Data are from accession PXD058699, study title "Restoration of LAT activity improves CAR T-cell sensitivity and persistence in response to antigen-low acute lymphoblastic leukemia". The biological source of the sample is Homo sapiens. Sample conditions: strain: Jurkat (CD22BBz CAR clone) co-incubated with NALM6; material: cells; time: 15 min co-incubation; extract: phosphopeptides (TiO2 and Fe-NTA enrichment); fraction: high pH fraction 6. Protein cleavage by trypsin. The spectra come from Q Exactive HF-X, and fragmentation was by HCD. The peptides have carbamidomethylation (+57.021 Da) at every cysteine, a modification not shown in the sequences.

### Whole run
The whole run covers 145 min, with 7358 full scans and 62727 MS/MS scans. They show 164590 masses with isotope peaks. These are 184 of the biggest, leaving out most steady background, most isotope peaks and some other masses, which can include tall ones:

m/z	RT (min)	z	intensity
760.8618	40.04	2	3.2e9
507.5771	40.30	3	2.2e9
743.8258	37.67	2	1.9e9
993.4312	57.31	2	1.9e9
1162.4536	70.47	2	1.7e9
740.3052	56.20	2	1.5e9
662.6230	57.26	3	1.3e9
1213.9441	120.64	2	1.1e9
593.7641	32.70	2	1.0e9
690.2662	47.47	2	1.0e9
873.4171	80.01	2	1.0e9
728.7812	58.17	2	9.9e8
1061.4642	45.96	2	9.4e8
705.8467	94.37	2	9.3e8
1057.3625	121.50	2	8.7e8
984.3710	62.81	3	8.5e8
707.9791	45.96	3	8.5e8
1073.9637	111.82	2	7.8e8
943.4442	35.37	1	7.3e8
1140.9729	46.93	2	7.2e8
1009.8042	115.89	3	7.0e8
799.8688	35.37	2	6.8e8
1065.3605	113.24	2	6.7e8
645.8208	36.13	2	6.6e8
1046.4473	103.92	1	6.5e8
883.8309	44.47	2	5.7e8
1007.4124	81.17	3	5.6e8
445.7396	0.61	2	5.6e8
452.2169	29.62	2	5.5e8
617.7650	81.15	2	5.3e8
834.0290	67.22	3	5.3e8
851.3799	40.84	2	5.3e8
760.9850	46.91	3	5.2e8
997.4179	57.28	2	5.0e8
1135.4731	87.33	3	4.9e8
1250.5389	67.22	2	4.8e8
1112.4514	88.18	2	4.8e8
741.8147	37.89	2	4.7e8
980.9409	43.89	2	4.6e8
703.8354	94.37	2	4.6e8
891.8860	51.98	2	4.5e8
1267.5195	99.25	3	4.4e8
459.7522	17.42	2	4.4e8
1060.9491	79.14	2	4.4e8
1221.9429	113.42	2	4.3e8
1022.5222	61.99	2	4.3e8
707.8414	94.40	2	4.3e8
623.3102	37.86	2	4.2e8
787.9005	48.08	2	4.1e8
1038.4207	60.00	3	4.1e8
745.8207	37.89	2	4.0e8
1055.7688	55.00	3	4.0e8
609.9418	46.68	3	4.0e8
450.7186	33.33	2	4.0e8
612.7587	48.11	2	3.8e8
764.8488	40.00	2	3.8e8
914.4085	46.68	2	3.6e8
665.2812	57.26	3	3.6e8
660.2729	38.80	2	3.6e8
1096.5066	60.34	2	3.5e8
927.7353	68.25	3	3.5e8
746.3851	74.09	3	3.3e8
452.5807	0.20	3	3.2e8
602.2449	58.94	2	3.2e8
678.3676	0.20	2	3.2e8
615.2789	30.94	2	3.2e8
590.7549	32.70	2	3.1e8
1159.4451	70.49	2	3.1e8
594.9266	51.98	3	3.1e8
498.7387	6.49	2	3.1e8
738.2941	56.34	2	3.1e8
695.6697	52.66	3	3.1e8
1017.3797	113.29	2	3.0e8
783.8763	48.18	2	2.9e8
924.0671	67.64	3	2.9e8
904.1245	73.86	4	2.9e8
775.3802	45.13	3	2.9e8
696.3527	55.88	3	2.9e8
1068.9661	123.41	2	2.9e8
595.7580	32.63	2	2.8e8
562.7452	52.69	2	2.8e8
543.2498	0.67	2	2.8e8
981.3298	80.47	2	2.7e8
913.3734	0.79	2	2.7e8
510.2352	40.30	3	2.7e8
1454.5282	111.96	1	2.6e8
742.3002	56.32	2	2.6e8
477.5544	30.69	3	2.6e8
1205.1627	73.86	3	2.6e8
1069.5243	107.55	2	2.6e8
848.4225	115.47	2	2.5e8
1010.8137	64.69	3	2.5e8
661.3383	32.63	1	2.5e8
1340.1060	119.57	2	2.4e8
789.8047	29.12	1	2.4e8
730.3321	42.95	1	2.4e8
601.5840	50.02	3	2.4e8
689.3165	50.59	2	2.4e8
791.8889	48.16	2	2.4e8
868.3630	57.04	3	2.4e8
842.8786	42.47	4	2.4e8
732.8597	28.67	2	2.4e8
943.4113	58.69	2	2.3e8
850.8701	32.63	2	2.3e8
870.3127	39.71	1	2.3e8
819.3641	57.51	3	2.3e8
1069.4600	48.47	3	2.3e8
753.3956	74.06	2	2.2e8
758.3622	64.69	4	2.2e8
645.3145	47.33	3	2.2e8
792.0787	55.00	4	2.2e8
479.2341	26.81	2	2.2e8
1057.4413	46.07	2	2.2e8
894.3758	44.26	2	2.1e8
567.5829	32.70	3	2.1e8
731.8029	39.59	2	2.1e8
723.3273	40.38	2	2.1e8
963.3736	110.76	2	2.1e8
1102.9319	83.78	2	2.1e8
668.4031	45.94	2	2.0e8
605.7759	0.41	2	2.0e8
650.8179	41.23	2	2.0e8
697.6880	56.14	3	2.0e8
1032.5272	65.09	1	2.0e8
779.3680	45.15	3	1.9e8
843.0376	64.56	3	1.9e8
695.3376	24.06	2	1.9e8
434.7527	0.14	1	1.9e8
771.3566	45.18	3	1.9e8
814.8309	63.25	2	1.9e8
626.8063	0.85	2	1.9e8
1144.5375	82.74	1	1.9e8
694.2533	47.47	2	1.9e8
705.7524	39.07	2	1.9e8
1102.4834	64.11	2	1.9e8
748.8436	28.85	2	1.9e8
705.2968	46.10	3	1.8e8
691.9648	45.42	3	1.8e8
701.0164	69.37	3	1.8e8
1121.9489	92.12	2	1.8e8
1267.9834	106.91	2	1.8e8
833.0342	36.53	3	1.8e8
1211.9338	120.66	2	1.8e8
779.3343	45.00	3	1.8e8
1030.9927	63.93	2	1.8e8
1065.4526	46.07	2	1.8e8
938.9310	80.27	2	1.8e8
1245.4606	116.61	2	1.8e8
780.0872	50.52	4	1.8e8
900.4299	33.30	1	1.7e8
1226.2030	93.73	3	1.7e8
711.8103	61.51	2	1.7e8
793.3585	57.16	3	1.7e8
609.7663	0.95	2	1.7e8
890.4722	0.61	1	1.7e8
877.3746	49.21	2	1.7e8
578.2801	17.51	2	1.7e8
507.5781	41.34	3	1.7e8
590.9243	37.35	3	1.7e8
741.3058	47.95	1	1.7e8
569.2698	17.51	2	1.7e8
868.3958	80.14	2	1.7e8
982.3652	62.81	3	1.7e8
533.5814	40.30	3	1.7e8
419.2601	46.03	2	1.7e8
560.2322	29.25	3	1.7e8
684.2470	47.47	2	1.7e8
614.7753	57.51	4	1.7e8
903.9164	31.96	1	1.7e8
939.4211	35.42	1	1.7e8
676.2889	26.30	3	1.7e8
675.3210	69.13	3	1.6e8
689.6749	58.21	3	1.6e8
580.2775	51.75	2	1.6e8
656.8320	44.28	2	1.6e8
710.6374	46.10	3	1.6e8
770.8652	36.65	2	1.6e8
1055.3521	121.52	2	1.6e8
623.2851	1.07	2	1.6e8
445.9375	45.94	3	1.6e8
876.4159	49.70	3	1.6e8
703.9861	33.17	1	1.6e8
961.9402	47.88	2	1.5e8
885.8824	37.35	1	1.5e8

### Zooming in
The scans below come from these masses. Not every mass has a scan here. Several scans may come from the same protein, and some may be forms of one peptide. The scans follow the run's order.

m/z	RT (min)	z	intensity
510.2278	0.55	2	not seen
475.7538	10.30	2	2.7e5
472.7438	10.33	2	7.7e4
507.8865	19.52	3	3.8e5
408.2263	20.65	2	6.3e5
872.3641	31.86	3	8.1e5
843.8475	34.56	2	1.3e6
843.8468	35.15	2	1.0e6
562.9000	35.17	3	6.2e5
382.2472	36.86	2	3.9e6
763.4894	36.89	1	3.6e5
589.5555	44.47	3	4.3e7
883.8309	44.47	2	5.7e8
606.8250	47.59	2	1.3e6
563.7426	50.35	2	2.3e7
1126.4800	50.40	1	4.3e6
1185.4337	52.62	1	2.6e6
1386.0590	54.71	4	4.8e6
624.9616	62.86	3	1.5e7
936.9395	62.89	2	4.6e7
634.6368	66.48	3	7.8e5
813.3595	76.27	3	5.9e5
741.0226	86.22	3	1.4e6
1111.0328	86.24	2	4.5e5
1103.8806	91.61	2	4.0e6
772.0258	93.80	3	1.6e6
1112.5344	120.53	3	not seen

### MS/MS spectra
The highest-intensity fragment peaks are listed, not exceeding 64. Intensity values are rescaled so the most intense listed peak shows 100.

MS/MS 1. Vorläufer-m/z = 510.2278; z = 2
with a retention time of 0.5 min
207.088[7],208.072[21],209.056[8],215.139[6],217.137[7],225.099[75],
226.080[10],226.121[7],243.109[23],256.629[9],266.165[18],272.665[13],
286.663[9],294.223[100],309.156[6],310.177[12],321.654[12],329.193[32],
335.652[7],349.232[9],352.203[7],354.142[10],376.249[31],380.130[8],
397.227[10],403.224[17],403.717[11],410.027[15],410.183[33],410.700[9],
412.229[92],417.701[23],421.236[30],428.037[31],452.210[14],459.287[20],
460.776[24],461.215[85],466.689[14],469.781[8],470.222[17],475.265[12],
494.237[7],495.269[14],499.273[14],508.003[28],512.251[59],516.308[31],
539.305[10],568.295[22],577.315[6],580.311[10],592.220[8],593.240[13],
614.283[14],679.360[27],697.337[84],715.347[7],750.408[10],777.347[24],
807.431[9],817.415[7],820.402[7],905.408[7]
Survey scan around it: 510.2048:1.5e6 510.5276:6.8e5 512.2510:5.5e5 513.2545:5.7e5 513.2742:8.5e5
Call: NGAYGT(+79.97)PQK(+4.03)
Assignment confidence: confident
Other possibilities: -
Source protein: Isoform 3 of Choline transporter-like protein 2 (SLC44A2, Q8IWA5-3)
Peak annotations: b3-H2O (225.099), y3 (376.249), y5-H3PO4 (516.308), y6 (777.347), b3 (243.109), y4-H3PO4 (459.287), y5 (614.283), y7-H3PO4 (750.408), b3-NH3 (226.080), y8-H3PO4 (807.431), y8 (905.408)

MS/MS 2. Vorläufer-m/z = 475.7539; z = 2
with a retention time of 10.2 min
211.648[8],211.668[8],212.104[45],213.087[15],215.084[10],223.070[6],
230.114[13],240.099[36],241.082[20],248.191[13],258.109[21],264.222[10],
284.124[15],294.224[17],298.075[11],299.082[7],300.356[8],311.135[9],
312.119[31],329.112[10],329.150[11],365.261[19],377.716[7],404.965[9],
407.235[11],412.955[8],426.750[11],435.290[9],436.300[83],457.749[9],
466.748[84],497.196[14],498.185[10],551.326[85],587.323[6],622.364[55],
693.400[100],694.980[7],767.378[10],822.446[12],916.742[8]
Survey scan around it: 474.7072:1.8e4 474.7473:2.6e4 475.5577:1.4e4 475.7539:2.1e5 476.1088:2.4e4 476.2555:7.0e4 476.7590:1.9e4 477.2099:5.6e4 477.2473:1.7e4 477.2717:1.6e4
Call: QEAADAALR(+6.02)
Assignment confidence: confident
Other possibilities: -
Source protein: Double-stranded RNA-specific adenosine deaminase (ADAR, P55265)
Peak annotations: y7 (693.400), y5 (551.326), parent-H2O²⁺ (466.748), y4 (436.300), y6 (622.364), b2-H2O (240.099), b3-NH3 (312.119), b2 (258.109), b2-NH3 (241.082), y3 (365.261), y2 (294.224), b5-H2O (497.196), a2 (230.114), y8 (822.446), b3 (329.150), b5-NH3 (498.185), b3-H2O (311.135)

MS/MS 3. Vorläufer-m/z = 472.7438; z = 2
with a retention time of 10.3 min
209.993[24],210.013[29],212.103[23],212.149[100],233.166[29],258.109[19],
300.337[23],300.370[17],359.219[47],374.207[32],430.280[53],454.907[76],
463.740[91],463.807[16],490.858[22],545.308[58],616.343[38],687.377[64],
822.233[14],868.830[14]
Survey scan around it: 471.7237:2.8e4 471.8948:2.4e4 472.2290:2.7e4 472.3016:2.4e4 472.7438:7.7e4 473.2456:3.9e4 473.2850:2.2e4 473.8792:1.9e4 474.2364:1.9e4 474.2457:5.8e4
Relative to scan 2, the neutral mass is about 6.02 Da lighter. Shared peaks include that scan's b2. Moved by the same mass: scan 2's y4 to 430.280, y5 to 545.308, y6 to 616.343, y7 to 687.377.
Call: QEAADAALR
Assignment confidence: fairly confident
Other possibilities: -
Source protein: Double-stranded RNA-specific adenosine deaminase (ADAR, P55265)
Peak annotations: parent-H2O²⁺ (463.740), y7 (687.377), y5 (545.308), y4 (430.280), y6 (616.343), b2 (258.109)

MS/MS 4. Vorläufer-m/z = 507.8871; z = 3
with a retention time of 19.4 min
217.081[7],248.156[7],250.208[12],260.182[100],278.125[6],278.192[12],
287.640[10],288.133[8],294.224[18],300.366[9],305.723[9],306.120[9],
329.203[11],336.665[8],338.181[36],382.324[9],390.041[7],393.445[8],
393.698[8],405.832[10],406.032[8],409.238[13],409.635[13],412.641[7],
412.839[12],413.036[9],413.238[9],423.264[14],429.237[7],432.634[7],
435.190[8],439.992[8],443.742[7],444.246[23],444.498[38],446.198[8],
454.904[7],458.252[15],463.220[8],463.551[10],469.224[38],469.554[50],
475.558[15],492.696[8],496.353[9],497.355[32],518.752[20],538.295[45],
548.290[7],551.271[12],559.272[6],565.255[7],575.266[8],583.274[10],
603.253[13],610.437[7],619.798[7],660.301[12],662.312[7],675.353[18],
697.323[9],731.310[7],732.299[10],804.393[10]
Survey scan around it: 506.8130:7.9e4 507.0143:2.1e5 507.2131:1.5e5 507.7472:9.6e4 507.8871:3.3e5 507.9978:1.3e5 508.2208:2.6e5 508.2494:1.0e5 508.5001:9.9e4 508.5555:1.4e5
Call: QGHDS(+79.97)LEHDELR(+6.02)
Assignment confidence: confident
Other possibilities: -
Source protein: Transcription initiation factor TFIID subunit 7 (TAF7, Q15545)
Peak annotations: y4 (538.295), y5²⁺ (338.181), y2 (294.224), y5 (675.353), y3 (423.264), y9-H3PO4²⁺ (551.271), y6 (804.393), b3-NH3 (306.120), y6-H2O²⁺ (393.698), y10-H3PO4²⁺ (619.798)

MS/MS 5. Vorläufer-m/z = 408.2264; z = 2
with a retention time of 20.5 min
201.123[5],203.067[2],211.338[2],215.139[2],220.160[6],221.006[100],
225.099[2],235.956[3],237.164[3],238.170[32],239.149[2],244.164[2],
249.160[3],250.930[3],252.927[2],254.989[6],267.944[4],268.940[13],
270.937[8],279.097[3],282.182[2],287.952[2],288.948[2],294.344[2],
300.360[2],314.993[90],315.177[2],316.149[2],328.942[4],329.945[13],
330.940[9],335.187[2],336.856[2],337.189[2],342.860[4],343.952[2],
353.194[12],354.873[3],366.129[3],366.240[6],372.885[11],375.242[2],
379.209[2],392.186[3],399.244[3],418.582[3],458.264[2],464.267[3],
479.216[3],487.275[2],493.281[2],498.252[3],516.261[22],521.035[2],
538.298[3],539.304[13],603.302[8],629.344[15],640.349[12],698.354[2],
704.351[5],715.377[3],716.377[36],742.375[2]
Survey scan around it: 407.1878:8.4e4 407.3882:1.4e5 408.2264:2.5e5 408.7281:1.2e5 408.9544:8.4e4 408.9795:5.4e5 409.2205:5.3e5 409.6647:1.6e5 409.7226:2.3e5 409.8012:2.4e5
Call: VSIYDSK(+4.03)
Assignment confidence: confident
Other possibilities: -
Source protein: Double-stranded RNA-specific adenosine deaminase (ADAR, P55265)
Peak annotations: y6 (716.377), y2 (238.170), y4 (516.261), y5 (629.344), y3 (353.194), y2-H2O (220.160), int SIYD (479.216), int YDS (366.129), y4-H2O (498.252), b3-H2O (282.182), y3-H2O (335.187), y5²⁺ (315.177)

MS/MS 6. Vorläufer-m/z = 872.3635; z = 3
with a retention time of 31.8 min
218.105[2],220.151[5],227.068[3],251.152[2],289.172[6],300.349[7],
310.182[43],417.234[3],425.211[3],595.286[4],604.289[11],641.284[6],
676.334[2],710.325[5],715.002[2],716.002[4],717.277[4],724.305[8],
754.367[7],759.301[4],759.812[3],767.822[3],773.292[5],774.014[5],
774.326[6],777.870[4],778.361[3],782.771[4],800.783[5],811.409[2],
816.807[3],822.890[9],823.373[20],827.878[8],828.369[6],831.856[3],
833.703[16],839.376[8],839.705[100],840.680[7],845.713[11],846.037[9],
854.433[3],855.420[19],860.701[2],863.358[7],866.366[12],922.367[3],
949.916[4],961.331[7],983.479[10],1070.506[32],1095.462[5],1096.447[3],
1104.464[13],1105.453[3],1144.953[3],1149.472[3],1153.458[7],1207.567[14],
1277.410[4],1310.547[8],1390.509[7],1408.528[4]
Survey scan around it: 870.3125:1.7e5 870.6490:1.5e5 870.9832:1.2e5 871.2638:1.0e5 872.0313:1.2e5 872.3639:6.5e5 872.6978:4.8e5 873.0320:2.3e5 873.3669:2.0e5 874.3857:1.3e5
Call: R(+6.02)GS(+79.97)QSDEDSCSLHSQTLSEDER(+6.02)
Assignment confidence: fairly confident
Other possibilities: R(+6.02)GSQS(+79.97)DEDSCSLHSQTLSEDER(+6.02), doubtful
These differ only in where the modification sits.
Source protein: BLOC-2 complex member HPS5 (HPS5, Q9UPZ3)
Peak annotations (best match): parent-H3PO4³⁺ (839.705), y2 (310.182), y9 (1070.506), y7 (855.420), y10 (1207.567), b20-H3PO4²⁺ (1104.464), parent-H2O³⁺ (866.366), y10²⁺ (604.289), y8 (983.479), b12-H3PO4 (1310.547), b13-H3PO4²⁺ (724.305), y14²⁺ (827.878), y6 (754.367), b20²⁺ (1153.458), b8-H3PO4 (863.358), b8 (961.331), b12-H2O (1390.509), y5 (641.284), b3-H3PO4 (289.172), b2 (220.151), b13²⁺ (773.292), b11-H2O (1277.410), b12 (1408.528), y16²⁺ (949.916), y10-H2O²⁺ (595.286), b6 (717.277), b14-H3PO4²⁺ (767.822), b4-H3PO4 (417.234), b15-H3PO4²⁺ (831.856), b14²⁺ (816.807), b20-NH3²⁺ (1144.953), y3 (425.211), b16-H2O²⁺ (922.367), y20-H3PO4²⁺ (1149.472), int LH (251.152)

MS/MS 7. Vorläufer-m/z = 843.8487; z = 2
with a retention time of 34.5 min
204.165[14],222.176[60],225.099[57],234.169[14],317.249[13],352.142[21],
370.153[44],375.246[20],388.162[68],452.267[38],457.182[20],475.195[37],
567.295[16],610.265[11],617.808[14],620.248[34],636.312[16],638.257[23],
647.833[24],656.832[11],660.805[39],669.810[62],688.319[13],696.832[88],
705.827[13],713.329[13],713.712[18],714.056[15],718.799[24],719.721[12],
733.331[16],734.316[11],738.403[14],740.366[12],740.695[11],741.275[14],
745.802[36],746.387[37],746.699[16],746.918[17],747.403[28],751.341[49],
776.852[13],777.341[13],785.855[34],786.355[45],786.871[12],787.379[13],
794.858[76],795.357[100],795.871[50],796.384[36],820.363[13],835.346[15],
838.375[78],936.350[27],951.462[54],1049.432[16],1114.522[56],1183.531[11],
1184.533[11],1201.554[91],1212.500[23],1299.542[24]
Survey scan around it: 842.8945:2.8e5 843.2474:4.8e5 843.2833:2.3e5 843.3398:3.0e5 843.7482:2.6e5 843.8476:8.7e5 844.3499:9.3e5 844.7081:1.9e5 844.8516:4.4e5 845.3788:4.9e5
Call: YSHSYLS(+79.97)DSDTEAK(+4.03)
Assignment confidence: leaning
Other possibilities: YSHSYLSDS(+79.97)DTEAK(+4.03), doubtful
These differ only in where the modification sits.
Source protein: Unconventional myosin-XVIIIa (MYO18A, Q92614)
Peak annotations (best match): parent-H3PO4²⁺ iso1 (795.357), y11-H3PO4 (1201.554), y8-H3PO4 (838.375), parent-H3PO4²⁺ (794.858), b3 (388.162), y12-H3PO4²⁺ (669.810), y2 (222.176), int SH (225.099), y10-H3PO4 (1114.522), y9-H3PO4 (951.462), b6 (751.341), b3-H2O (370.153), y4 (452.267), b4 (475.195), b5-H2O (620.248), y8 (936.350), y11 (1299.542), y12²⁺ (718.799), y10 (1212.500), b5 (638.257), b4-H2O (457.182), y6-H2O (636.312), b6-H2O (733.331), y5 (567.295), y9 (1049.432), y2-H2O (204.165), y13-H3PO4²⁺ (713.329), b7-H3PO4 (820.363), a5 (610.265)

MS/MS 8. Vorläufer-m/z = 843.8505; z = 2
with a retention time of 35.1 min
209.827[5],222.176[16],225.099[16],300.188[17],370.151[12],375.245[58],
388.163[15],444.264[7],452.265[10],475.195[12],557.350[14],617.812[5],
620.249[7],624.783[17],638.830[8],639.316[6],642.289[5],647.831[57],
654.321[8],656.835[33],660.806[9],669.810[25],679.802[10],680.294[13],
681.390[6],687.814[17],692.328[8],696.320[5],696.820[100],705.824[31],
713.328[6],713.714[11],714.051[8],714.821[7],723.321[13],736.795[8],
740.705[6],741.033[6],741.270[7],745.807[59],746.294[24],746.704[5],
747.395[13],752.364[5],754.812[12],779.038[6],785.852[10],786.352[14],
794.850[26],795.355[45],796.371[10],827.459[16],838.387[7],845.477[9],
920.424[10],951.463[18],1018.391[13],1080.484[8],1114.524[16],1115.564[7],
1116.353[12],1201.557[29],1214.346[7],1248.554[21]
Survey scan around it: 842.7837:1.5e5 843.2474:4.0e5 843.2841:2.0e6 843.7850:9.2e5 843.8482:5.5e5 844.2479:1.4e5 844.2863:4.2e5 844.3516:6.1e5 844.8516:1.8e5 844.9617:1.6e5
Call: YSHSYLS(+79.97)DSDTEAK(+4.03)
Assignment confidence: fairly confident
Other possibilities: -
Source protein: Unconventional myosin-XVIIIa (MYO18A, Q92614)
Peak annotations: y11-H3PO4 (1201.557), y12-H3PO4²⁺ (669.810), y9-H3PO4 (951.463), y10-H3PO4 (1114.524), y2 (222.176), b3 (388.163), b3-H2O (370.151), b4 (475.195), y4 (452.265), y6 (654.321), b5-H2O (620.249), y13-H3PO4²⁺ (713.328)

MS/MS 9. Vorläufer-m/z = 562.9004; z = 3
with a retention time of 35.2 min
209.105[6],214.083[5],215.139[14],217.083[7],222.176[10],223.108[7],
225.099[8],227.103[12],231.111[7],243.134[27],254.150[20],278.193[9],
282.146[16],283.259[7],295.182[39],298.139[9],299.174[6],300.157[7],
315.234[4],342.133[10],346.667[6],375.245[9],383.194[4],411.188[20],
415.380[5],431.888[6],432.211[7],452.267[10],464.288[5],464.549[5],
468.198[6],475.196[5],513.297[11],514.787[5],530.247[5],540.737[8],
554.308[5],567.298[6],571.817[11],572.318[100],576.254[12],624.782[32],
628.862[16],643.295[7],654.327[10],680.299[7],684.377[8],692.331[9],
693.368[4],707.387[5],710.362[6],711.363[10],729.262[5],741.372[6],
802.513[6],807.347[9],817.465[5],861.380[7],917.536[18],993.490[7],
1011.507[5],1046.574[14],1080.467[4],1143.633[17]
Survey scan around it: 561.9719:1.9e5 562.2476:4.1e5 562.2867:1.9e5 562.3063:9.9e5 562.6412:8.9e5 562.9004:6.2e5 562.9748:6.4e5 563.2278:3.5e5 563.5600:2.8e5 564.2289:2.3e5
Call: YSHSYLS(+79.97)DSDTEAK(+4.03)
Assignment confidence: tentative
Other possibilities: -
Source protein: Unconventional myosin-XVIIIa (MYO18A, Q92614), if the peptide is right
Peak annotations: y2 (222.176), y4 (452.267), y6 (654.327), a2 (223.108), b8-H3PO4²⁺ (468.198), y5 (567.298), parent-H3PO4³⁺ (530.247), b4 (475.196)

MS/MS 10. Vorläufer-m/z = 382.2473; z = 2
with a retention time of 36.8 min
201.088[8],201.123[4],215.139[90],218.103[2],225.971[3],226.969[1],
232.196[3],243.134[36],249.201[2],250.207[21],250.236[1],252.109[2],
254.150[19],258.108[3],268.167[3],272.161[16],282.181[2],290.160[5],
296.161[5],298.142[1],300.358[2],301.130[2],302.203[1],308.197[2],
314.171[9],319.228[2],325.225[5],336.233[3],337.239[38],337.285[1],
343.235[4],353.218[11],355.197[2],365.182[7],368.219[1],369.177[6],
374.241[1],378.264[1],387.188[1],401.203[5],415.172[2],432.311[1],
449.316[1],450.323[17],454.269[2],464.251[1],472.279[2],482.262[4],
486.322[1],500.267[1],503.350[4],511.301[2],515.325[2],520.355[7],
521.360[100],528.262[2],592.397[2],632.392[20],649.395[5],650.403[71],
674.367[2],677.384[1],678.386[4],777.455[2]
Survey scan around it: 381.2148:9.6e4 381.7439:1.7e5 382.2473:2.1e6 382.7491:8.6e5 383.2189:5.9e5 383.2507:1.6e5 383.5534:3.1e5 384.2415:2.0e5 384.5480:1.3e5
Call: LEALSVK(+4.03)
Assignment confidence: confident
Other possibilities: -
Source protein: Ran-specific GTPase-activating protein (RANBP1, P43487) (or a close relative)
Peak annotations: y5 (521.360), a2 (215.139), y6 (650.403), y3 (337.239), b2 (243.134), y2 (250.207), y6-H2O (632.392), int ALS-H2O (254.150), y4 (450.323), int ALS (272.161), b3 (314.171), int EA (201.088), int EALS (401.203), b3-H2O (296.161), int LS (201.123), y5-H2O (503.350), y2-H2O (232.196), y3-H2O (319.228), y4-H2O (432.311)

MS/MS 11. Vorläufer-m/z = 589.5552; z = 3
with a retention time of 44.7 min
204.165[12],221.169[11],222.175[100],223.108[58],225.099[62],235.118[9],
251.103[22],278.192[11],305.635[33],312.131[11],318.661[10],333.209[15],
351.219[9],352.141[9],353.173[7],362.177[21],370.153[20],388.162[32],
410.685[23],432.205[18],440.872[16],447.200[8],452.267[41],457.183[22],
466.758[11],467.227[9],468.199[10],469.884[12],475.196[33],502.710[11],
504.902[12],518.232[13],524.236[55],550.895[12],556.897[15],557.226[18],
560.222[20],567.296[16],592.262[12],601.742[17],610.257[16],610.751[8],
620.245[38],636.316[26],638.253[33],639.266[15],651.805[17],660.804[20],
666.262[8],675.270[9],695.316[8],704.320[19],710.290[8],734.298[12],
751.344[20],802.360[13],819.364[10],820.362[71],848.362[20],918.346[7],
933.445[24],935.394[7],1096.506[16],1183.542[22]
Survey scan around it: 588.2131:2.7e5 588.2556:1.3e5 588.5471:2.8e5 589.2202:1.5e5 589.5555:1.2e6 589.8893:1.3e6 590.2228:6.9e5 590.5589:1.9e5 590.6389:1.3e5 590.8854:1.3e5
Relative to scan 8, this peptide measures about 79.96 Da heavier. Recurring here: that scan's b3, b4, y2 and y4.
Call: YSHSYLS(+79.97)DS(+79.97)DTEAK(+4.03)
Assignment confidence: confident
Other possibilities: -
Source protein: Unconventional myosin-XVIIIa (MYO18A, Q92614)
Peak annotations: y2 (222.175), b7-H3PO4 (820.362), int SH (225.099), a2 (223.108), y4 (452.267), b5-H2O (620.245), b5 (638.253), b4 (475.196), b3 (388.162), y6-H3PO4 (636.316), b7-H3PO4²⁺ (410.685), b4-H2O (457.183), b2 (251.103), b3-H2O (370.153), b6 (751.344), y5 (567.296), y3-H2O (333.209), parent-H3PO4³⁺ (556.897), y6 (734.298), y2-H2O (204.165), int SHS (312.131), y6-H3PO4²⁺ (318.661), b8-H3PO4²⁺ (468.199), y3 (351.219), a4 (447.200), b8-H3PO4 (935.394), b7 (918.346)

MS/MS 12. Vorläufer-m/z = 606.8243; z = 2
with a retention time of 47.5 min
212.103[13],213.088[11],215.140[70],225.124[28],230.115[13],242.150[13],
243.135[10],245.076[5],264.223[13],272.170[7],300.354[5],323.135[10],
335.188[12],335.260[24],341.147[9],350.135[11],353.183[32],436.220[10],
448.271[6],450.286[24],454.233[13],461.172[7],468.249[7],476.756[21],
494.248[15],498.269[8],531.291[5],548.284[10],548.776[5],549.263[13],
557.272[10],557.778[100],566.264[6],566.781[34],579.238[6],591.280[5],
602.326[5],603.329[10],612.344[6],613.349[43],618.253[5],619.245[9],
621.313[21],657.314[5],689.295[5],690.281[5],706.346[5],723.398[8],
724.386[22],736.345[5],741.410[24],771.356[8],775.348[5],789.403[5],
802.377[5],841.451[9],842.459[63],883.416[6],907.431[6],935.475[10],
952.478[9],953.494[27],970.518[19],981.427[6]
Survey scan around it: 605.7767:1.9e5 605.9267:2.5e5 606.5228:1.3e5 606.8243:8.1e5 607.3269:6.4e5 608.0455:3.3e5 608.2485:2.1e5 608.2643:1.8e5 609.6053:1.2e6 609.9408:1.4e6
Call: ELQTQYDALK(+4.03)
Assignment confidence: confident
Other possibilities: -
Source protein: Unconventional myosin-XVIIIa (MYO18A, Q92614)
Peak annotations: a2 (215.140), y7 (842.459), y5 (613.349), b3-H2O (353.183), b2-H2O (225.124), y8-NH3 (953.494), y4 (450.286), y3 (335.260), y6 (741.410), y6-NH3 (724.386), y8-H2O²⁺ (476.756), y8 (970.518), int LQ (242.150), int QT (230.115), y2 (264.223), int QT-H2O (212.103), b4-H2O (454.233), int YDA (350.135), b2 (243.135), y6-H2O (723.398)

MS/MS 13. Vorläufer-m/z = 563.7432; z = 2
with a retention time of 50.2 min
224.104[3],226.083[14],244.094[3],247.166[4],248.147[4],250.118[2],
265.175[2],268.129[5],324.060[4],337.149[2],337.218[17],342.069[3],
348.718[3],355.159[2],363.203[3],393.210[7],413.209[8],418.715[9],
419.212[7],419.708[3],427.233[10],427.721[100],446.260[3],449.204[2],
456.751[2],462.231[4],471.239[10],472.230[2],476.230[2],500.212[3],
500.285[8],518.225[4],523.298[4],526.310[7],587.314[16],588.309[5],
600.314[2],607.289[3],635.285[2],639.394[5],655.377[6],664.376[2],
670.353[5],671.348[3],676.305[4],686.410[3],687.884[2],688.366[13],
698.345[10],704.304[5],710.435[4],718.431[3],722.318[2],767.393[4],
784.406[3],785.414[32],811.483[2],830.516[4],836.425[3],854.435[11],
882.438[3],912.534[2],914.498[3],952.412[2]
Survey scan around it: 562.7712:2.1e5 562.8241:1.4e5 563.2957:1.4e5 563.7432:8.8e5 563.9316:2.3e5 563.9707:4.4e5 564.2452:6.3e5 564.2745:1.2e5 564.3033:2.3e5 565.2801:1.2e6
Call: SSS(+79.97)PTSYWK(+4.03)
Assignment confidence: confident
Other possibilities: -
Source protein: Unconventional myosin-XVIIIa (MYO18A, Q92614)
Peak annotations: y7-H3PO4²⁺ (427.721), y6 (785.414), y2 (337.218), y4 (587.314), y5 (688.366), y7-H3PO4 (854.435), y8-H3PO4²⁺ (471.239), y3 (500.285), y6²⁺ (393.210), y5-H2O (670.353), b3-H2O (324.060), b3 (342.069), b3-H3PO4 (244.094), int PTSYW (635.285), y7 (952.412), int PTSY (449.204)

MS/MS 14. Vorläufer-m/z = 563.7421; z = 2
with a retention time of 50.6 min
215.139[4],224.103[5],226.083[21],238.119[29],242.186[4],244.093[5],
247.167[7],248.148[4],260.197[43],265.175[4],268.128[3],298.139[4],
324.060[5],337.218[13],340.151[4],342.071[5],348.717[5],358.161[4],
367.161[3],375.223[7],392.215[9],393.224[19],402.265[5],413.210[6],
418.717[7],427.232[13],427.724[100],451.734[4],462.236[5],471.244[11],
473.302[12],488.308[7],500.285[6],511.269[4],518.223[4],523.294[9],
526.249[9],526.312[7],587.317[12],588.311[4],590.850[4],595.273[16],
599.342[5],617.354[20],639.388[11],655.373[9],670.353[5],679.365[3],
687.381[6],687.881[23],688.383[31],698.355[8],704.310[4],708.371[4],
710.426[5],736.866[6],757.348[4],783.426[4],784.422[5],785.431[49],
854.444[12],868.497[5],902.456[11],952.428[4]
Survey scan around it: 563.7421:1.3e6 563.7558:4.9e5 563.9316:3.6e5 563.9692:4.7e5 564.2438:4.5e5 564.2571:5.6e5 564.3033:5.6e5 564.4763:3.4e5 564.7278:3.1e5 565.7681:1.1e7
Same precursor as scan 13 and at about the same time. Recurring here: that scan's b3, y2, y3, y4, y6 and y7.
Call: SSS(+79.97)PTSYWK(+4.03)
Assignment confidence: confident
Other possibilities: -
Source protein: Unconventional myosin-XVIIIa (MYO18A, Q92614)
Peak annotations: y7-H3PO4²⁺ (427.724), y6 (785.431), y2 (337.218), y7-H3PO4 (854.444), y4 (587.317), y8-H3PO4²⁺ (471.244), y3 (500.285), b3-H2O (324.060), b3 (342.071), b3-H3PO4 (244.093), y5-H2O (670.353), y7 (952.428)

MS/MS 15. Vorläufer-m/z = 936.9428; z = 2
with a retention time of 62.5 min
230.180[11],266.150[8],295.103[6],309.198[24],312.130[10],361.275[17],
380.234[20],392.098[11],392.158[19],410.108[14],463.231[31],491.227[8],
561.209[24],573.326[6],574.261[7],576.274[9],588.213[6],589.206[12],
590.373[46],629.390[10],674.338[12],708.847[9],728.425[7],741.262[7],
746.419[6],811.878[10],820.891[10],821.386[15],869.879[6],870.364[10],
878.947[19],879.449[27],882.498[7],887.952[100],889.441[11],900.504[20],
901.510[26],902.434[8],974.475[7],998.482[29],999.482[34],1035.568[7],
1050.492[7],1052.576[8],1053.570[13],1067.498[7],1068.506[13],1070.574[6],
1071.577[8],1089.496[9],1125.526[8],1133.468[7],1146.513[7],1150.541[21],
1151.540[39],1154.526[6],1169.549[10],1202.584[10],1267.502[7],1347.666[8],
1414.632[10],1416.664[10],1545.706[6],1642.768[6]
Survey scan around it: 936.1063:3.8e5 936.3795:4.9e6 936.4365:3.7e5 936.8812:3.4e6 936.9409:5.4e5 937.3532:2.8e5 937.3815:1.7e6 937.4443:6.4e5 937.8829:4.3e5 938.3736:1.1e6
Call: K(+4.03)PEDVLDDDDAGS(+79.97)APLK(+4.03)
Assignment confidence: confident
Other possibilities: -
Source protein: Basigin (BSG, P35613)
Peak annotations: parent-H3PO4²⁺ (887.952), y3 (361.275), b2 (230.180), b14-H3PO4 (1414.632), y14-H3PO4 (1416.664), y12-H3PO4 (1202.584), y7-H3PO4 (629.390), y11-H3PO4 (1089.496), y14-H3PO4²⁺ (708.847), b10 (1146.513), y10-H3PO4 (974.475), y15-H3PO4 (1545.706), y16-H3PO4 (1642.768), b5 (573.326)

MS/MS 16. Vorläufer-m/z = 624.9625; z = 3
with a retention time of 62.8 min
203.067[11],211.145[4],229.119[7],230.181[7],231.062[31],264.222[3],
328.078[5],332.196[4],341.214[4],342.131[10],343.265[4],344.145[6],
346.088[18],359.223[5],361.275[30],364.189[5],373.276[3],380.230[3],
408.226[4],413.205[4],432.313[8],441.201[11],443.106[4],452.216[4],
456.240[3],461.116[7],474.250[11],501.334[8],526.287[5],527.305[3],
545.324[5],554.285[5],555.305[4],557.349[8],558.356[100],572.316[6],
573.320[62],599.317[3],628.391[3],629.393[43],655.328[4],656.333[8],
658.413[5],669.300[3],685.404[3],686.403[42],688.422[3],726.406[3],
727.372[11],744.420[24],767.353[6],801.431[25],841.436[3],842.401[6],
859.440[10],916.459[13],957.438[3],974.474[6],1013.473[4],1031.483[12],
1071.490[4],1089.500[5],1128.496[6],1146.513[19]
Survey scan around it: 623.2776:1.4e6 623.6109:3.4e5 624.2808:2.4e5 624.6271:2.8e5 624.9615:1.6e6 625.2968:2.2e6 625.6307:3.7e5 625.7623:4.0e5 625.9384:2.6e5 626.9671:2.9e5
Same neutral mass as scan 15, at another charge and at about the same time. The peaks in common include that scan's b2, b5, b10 and y3.
Call: K(+4.03)PEDVLDDDDAGS(+79.97)APLK(+4.03)
Assignment confidence: confident
Other possibilities: -
Source protein: Basigin (BSG, P35613)
Peak annotations: y6-H3PO4 (558.356), b5 (573.320), y7-H3PO4 (629.393), b6 (686.403), int DD (231.062), y3 (361.275), b7 (801.431), y8-H3PO4 (744.420), b10 (1146.513), int DDD (346.088), b8 (916.459), b9 (1031.483), int PEDV (441.201), b4 (474.250), int DD-CO (203.067), y7 (727.372), y9-H3PO4 (859.440), int PED (342.131), y5-H3PO4 (501.334), y6 (656.333), y4 (432.313), int DDDD (461.116), b2 (230.181), b4-NH3²⁺ (229.119), y8 (842.401), y10-H3PO4 (974.474), b10-H2O (1128.496), int EDV (344.145), y11-H3PO4 (1089.500), int PEDVL (554.285), a6 (658.413), b3 (359.223), a5 (545.324), y7²⁺ (364.189), b5-H2O (555.305), y3-H2O (343.265), b9-H2O (1013.473), int PL (211.145), b3-H2O (341.214), b4-H2O (456.240), y2 (264.222), y5 (599.317)

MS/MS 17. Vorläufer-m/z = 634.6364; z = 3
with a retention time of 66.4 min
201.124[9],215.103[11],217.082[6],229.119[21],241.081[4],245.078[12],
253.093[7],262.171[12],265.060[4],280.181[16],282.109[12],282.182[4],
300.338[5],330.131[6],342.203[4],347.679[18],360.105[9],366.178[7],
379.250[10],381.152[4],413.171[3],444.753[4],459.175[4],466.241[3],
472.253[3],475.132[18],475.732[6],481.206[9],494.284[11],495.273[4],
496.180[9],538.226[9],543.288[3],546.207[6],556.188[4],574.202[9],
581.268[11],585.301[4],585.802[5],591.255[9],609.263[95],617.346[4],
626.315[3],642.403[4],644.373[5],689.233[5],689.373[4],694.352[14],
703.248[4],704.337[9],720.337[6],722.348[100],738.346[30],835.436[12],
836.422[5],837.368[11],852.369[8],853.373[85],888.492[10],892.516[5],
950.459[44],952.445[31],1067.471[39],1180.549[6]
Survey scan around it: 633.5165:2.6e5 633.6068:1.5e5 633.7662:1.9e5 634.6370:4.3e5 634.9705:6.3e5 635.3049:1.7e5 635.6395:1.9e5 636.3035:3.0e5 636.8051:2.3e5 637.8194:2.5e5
Call: LDHDGAILDVDEDDVEK(+4.03)
Assignment confidence: confident
Other possibilities: -
Source protein: Unconventional myosin-XVIIIa (MYO18A, Q92614)
Peak annotations: b7 (722.348), b6 (609.263), y7 (853.373), b9 (950.459), y9 (1067.471), y8 (952.445), y6 (738.346), b2 (229.119), int DEDD (475.132), y2 (280.181), a7 (694.352), int DE (245.078), b8 (835.436), y2-H2O (262.171), int DV (215.103), a6 (581.268), y3 (379.250), b7-H2O (704.337), a2 (201.124), b4 (481.206), b6-H2O (591.255), int DED (360.105), b5 (538.226), int DH (253.093), b3 (366.178), y6-H2O (720.337), int DVD (330.131), int DE-CO (217.082), y10 (1180.549), b9²⁺ (475.732), int DVDE (459.175), int HDGA (381.152), int ILD (342.203)

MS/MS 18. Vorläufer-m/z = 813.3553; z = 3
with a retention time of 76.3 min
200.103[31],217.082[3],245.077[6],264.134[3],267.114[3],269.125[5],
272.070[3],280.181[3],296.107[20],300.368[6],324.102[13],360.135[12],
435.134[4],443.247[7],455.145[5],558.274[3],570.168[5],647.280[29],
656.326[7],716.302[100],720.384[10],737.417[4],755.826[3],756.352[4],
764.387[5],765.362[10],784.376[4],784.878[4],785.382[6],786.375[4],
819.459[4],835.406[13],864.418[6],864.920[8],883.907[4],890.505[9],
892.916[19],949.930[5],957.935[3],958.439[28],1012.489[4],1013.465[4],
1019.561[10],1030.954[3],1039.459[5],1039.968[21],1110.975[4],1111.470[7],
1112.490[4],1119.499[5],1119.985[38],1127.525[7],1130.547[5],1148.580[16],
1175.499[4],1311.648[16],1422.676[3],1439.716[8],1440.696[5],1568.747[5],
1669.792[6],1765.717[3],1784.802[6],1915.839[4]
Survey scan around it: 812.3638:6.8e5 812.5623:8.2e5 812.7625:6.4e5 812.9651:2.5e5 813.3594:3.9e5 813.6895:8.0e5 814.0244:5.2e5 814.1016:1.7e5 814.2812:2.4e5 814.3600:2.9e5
Call: AQCYMDTEQYEEAVR(+6.02)DYEK(+4.03)
Assignment confidence: confident
Other possibilities: -
Source protein: DnaJ homolog subfamily C member 7 (DNAJC7, Q99615)
Peak annotations: y17²⁺ (1119.985), b2 (200.103), y15²⁺ (958.439), y16²⁺ (1039.968), int CY-CO (296.107), y14²⁺ (892.916), y10 (1311.648), y9 (1148.580), int CY (324.102), y13²⁺ (835.406), b3 (360.135), y5 (720.384), y7 (890.505), y11 (1439.716), y17-NH3²⁺ (1111.470), y3 (443.247), y10²⁺ (656.326), y14 (1784.802), y13 (1669.792), y12²⁺ iso1 (785.382), y12 (1568.747), y15-NH3²⁺ (949.930), int CYM (455.145), int CYMD (570.168), y12²⁺ (784.878), y6 (819.459), y18-NH3²⁺ (1175.499), y15 (1915.839), y14-H2O²⁺ (883.907), y17-H2O²⁺ (1110.975), y16-H2O²⁺ (1030.954), y4 (558.274), int DT (217.082), y2 (280.181), y11-NH3 (1422.676)

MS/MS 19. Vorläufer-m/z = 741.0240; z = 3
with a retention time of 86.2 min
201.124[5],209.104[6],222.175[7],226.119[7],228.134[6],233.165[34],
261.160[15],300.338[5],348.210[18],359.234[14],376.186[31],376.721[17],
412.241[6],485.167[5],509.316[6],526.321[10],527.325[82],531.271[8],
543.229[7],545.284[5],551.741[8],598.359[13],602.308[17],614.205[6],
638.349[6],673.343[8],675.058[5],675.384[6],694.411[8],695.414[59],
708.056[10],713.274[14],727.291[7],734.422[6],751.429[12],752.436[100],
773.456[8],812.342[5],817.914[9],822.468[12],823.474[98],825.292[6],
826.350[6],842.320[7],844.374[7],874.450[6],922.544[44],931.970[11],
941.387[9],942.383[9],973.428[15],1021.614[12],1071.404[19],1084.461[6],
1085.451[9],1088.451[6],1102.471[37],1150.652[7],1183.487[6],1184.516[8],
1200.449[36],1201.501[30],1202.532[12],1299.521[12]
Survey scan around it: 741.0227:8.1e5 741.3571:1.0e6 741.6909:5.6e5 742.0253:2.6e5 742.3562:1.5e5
Call: IFDLGS(+79.97)DNEEVVAGPAPAHAK(+4.03)
Assignment confidence: confident
Other possibilities: -
Source protein: F-box/WD repeat-containing protein 5 (FBXW5, Q969U6)
Peak annotations: y8 (752.436), y9 (823.474), y5 (527.325), y7 (695.414), y10 (922.544), b10-H3PO4 (1102.471), b10 (1200.449), a2 (233.165), b3 (376.186), b9 (1071.404), y7²⁺ (348.210), y8²⁺ (376.721), b9-H3PO4 (973.428), b2 (261.160), y3 (359.234), y6 (598.359), b11 (1299.521), y11 (1021.614), y19-H3PO4²⁺ (931.970), y17-H3PO4²⁺ (817.914), int AGP (226.119), y12 (1150.652), y2 (222.175), y9²⁺ (412.241), int AH (209.104), int VAG (228.134), y18-H3PO4²⁺ (874.450), int PAPAHA (545.284)

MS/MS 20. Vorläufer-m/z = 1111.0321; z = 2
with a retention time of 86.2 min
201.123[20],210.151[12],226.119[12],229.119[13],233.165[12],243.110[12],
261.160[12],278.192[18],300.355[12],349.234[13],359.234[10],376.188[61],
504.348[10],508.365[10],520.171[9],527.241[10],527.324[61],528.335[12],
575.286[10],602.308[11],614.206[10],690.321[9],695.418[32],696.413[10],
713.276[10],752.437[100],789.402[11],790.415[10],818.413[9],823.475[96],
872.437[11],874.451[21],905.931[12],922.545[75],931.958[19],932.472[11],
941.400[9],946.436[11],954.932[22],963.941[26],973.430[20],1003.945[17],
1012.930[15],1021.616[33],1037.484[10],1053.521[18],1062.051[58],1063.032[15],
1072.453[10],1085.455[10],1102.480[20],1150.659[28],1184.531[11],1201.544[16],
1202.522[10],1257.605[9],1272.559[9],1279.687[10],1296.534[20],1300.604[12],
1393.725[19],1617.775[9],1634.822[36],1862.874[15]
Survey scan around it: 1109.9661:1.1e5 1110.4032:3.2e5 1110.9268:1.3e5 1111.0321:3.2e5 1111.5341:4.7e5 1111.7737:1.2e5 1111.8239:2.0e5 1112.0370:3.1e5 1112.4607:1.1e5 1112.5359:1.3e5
The same neutral mass as scan 19, in a different charge state and at about the same time. Shared peaks include scan 19's y3, y5, y7, y8, y9, y10, y11 and y12.
Call: IFDLGS(+79.97)DNEEVVAGPAPAHAK(+4.03)
Assignment confidence: confident
Other possibilities: -
Source protein: F-box/WD repeat-containing protein 5 (FBXW5, Q969U6)
Peak annotations: y8 (752.437), y9 (823.475), y10 (922.545), y5 (527.324), b3 (376.188), parent-H3PO4²⁺ (1062.051), y17-H3PO4 (1634.822), y11 (1021.616), y7 (695.418), y12 (1150.659), y18-H3PO4²⁺ (874.451), b9-H3PO4 (973.430), int DL-CO (201.123), b10-H3PO4 (1102.480), y14 (1393.725), y19-H3PO4²⁺ (931.958), b11-H3PO4 (1201.544), int DL (229.119), int AGP (226.119), b2 (261.160), a2 (233.165), b12-H3PO4 (1300.604), y16-H3PO4²⁺ (789.402), y3 (359.234), y13 (1279.687)

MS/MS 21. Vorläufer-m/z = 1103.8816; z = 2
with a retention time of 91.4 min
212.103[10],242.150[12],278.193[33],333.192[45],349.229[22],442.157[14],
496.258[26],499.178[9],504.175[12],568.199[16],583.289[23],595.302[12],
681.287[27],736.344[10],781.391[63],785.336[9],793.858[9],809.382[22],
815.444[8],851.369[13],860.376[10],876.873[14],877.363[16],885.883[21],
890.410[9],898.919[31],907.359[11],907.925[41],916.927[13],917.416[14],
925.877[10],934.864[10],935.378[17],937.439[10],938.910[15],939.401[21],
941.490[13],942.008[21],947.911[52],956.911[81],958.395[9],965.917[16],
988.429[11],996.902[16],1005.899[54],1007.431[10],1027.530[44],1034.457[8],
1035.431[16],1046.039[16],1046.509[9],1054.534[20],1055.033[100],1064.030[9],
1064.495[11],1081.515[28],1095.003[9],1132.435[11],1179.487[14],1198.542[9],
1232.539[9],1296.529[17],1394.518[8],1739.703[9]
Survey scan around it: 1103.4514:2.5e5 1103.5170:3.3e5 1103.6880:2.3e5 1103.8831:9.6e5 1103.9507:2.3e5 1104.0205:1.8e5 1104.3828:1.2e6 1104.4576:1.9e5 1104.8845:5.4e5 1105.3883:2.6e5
Call: AAS(+79.97)DDGS(+79.97)LKS(+79.97)SS(+79.97)PTSYWK
Assignment confidence: leaning
Other possibilities: AAS(+79.97)DDGS(+79.97)LKS(+79.97)S(+79.97)SPTSYWK, doubtful
These differ only in where the modification sits.
Source protein: Unconventional myosin-XVIIIa (MYO18A, Q92614)
Peak annotations (best match): y6 (781.391), y2 (333.192), y3 (496.258), y4 (583.289), y8 (1035.431), b5-H3PO4 (442.157), b9-H3PO4 (907.359), y8-H3PO4 (937.439), b3-H3PO4 (212.103), y10-H3PO4 (1232.539), b6-H3PO4 (499.178)

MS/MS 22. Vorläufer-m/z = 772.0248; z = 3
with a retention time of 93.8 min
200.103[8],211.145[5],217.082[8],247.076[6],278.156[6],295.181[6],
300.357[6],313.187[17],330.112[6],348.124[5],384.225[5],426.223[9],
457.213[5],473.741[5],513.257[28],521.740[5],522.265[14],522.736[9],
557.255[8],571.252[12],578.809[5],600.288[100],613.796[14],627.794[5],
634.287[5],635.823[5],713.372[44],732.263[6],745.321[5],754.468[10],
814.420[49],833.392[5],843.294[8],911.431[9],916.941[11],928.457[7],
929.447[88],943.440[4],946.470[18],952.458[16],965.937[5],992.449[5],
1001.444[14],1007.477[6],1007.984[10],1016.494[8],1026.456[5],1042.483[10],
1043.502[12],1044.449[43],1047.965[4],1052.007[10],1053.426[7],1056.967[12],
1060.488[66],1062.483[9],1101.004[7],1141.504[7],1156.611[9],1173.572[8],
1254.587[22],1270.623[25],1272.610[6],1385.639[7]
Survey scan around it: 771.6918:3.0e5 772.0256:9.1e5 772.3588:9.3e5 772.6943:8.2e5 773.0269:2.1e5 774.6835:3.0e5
Call: IAQATDR(+6.02)S(+79.97)DPLMDTLSSMNR(+6.02)
Assignment confidence: leaning
Other possibilities: IAQAT(+79.97)DR(+6.02)SDPLMDTLSSMNR(+6.02), doubtful
These differ only in where the modification sits.
Source protein: Putative E3 ubiquitin-protein ligase UBR7 (UBR7, Q8N806)
Peak annotations (best match): y8 (929.447), y9 (1060.488), y7 (814.420), y6 (713.372), b9 (1044.449), y4 (513.257), y11 (1270.623), b11 (1254.587), b9-H3PO4 (946.470), b3 (313.187), y17-H3PO4²⁺ (952.458), y17²⁺ (1001.444), b10-H3PO4²⁺ (522.265), y18-NH3²⁺ (1056.967), b10²⁺ (571.252), y16-H3PO4²⁺ (916.941), y19-H3PO4²⁺ (1052.007), y9-H2O (1042.483), y8-H2O (911.431), b9²⁺ (522.736), b11-H3PO4 (1156.611), y3 (426.223), y18-H3PO4²⁺ (1016.494), int AQ (200.103), int TD (217.082), y10 (1173.572), b10 (1141.504), y19²⁺ (1101.004), b12 (1385.639), int MDT-H2O (330.112), y2-NH3 (278.156), y2 (295.181), int MD (247.076), b11-H3PO4²⁺ (578.809), b11²⁺ (627.794), y17-H2O²⁺ (992.449), int DPLM (457.213), y16²⁺ (965.937), b9-H3PO4²⁺ (473.741), int MDT (348.124), y9-H2O²⁺ (521.740), b4 (384.225), int PL (211.145), y11²⁺ (635.823)

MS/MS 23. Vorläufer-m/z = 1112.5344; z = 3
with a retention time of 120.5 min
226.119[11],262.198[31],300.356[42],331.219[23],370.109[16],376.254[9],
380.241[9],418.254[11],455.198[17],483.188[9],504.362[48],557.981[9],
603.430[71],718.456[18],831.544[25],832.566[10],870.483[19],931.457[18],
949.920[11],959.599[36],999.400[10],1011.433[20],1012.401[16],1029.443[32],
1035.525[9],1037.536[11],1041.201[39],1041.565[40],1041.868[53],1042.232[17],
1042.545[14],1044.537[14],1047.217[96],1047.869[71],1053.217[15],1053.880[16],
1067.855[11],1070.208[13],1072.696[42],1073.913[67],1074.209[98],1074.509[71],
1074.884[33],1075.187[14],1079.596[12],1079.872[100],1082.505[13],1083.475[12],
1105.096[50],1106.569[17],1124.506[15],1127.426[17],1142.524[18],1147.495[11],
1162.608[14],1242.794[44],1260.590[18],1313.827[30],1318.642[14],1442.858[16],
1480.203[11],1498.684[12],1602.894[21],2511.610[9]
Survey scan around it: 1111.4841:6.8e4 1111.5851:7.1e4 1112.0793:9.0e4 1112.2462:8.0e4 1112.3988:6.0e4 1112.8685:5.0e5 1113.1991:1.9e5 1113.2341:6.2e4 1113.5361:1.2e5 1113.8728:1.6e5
Call: R(+6.02)VS(+79.97)SSS(+79.97)ELDLPSGDHCEAGLLQLDVPLLR(+6.02)
Assignment confidence: doubtful
Other possibilities: R(+6.02)VS(+79.97)SS(+79.97)SELDLPSGDHCEAGLLQLDVPLLR(+6.02), doubtful; R(+6.02)VSS(+79.97)SS(+79.97)ELDLPSGDHCEAGLLQLDVPLLR(+6.02), doubtful; R(+6.02)VSSS(+79.97)S(+79.97)ELDLPSGDHCEAGLLQLDVPLLR(+6.02), doubtful
These differ only in where the modification sits.
Source protein: Unconventional myosin-XVIIIa (MYO18A, Q92614), if the peptide is right
Peak annotations (best match): parent-H3PO4³⁺ (1079.872), y5 (603.430), y20²⁺ (1105.096), y4 (504.362), y11 (1242.794), y9 (1072.696), y8 (959.599), b9-H3PO4 (1029.443), b2 (262.198), y12 (1313.827), y7 (831.544), b3-H3PO4 (331.219), y14 (1602.894), y15²⁺ (870.483), b23-H3PO4²⁺ (1260.590), y6 (718.456), b10-H3PO4 (1142.524), b9 (1127.426), b8 (1012.401), y13 (1442.858), y21²⁺ (1162.608), b20-H3PO4²⁺ (1083.475), b4-H3PO4 (418.254)

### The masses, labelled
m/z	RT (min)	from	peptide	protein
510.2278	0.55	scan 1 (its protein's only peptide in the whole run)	NGAYGT(+79.97)PQK(+4.03)	SLC44A2 (rests on one peptide)
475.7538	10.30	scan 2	QEAADAALR(+6.02)	ADAR
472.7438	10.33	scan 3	QEAADAALR	ADAR
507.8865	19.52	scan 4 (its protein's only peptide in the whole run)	QGHDS(+79.97)LEHDELR(+6.02)	TAF7 (rests on one peptide)
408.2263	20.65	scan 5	VSIYDSK(+4.03)	ADAR
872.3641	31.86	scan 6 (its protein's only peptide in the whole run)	R(+6.02)GS(+79.97)QSDEDSCSLHSQTLSEDER(+6.02) (site uncertain)	HPS5 (rests on one peptide)
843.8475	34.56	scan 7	YSHSYLS(+79.97)DSDTEAK(+4.03) (site uncertain)	MYO18A
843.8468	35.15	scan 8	YSHSYLS(+79.97)DSDTEAK(+4.03)	MYO18A
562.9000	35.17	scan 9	YSHSYLS(+79.97)DSDTEAK(+4.03) (only a guess)	MYO18A, if the peptide is right
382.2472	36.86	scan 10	LEALSVK(+4.03)	RANBP1 (or a close relative)
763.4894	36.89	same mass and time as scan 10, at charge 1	LEALSVK(+4.03)	RANBP1 (or a close relative)
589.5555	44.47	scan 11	YSHSYLS(+79.97)DS(+79.97)DTEAK(+4.03)	MYO18A
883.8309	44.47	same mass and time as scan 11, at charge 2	YSHSYLS(+79.97)DS(+79.97)DTEAK(+4.03)	MYO18A
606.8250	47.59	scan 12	ELQTQYDALK(+4.03)	MYO18A
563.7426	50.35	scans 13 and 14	SSS(+79.97)PTSYWK(+4.03)	MYO18A
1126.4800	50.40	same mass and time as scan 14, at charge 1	SSS(+79.97)PTSYWK(+4.03)	MYO18A
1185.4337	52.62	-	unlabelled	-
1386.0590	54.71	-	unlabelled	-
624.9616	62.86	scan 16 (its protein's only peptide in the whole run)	K(+4.03)PEDVLDDDDAGS(+79.97)APLK(+4.03)	BSG (rests on one peptide)
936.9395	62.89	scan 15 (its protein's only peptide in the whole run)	K(+4.03)PEDVLDDDDAGS(+79.97)APLK(+4.03)	BSG (rests on one peptide)
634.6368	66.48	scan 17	LDHDGAILDVDEDDVEK(+4.03)	MYO18A
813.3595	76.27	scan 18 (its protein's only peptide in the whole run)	AQCYMDTEQYEEAVR(+6.02)DYEK(+4.03)	DNAJC7 (rests on one peptide)
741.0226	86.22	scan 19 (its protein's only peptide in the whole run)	IFDLGS(+79.97)DNEEVVAGPAPAHAK(+4.03)	FBXW5 (rests on one peptide)
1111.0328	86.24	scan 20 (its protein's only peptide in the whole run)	IFDLGS(+79.97)DNEEVVAGPAPAHAK(+4.03)	FBXW5 (rests on one peptide)
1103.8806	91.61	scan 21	AAS(+79.97)DDGS(+79.97)LKS(+79.97)SS(+79.97)PTSYWK (site uncertain)	MYO18A
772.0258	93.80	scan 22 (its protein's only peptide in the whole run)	IAQATDR(+6.02)S(+79.97)DPLMDTLSSMNR(+6.02) (site uncertain)	UBR7 (rests on one peptide)
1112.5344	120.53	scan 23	R(+6.02)VS(+79.97)SSS(+79.97)ELDLPSGDHCEAGLLQLDVPLLR(+6.02) (only a guess)	MYO18A, if the peptide is right

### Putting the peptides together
- Scans 2, 3 and 5: 2 peptides of Double-stranded RNA-specific adenosine deaminase (ADAR, P55265). These scans cover residues 782-790 and 1109-1115 of its 1226 residues.
- Scans 7, 8, 11, 12, 13, 14, 17 and 21: 5 peptides of Unconventional myosin-XVIIIa (MYO18A, Q92614). These scans cover residues 382-398, 1328-1337, 1996-2013 and 2035-2048 of its 2054 residues. Scans 9 and 23 may belong here too.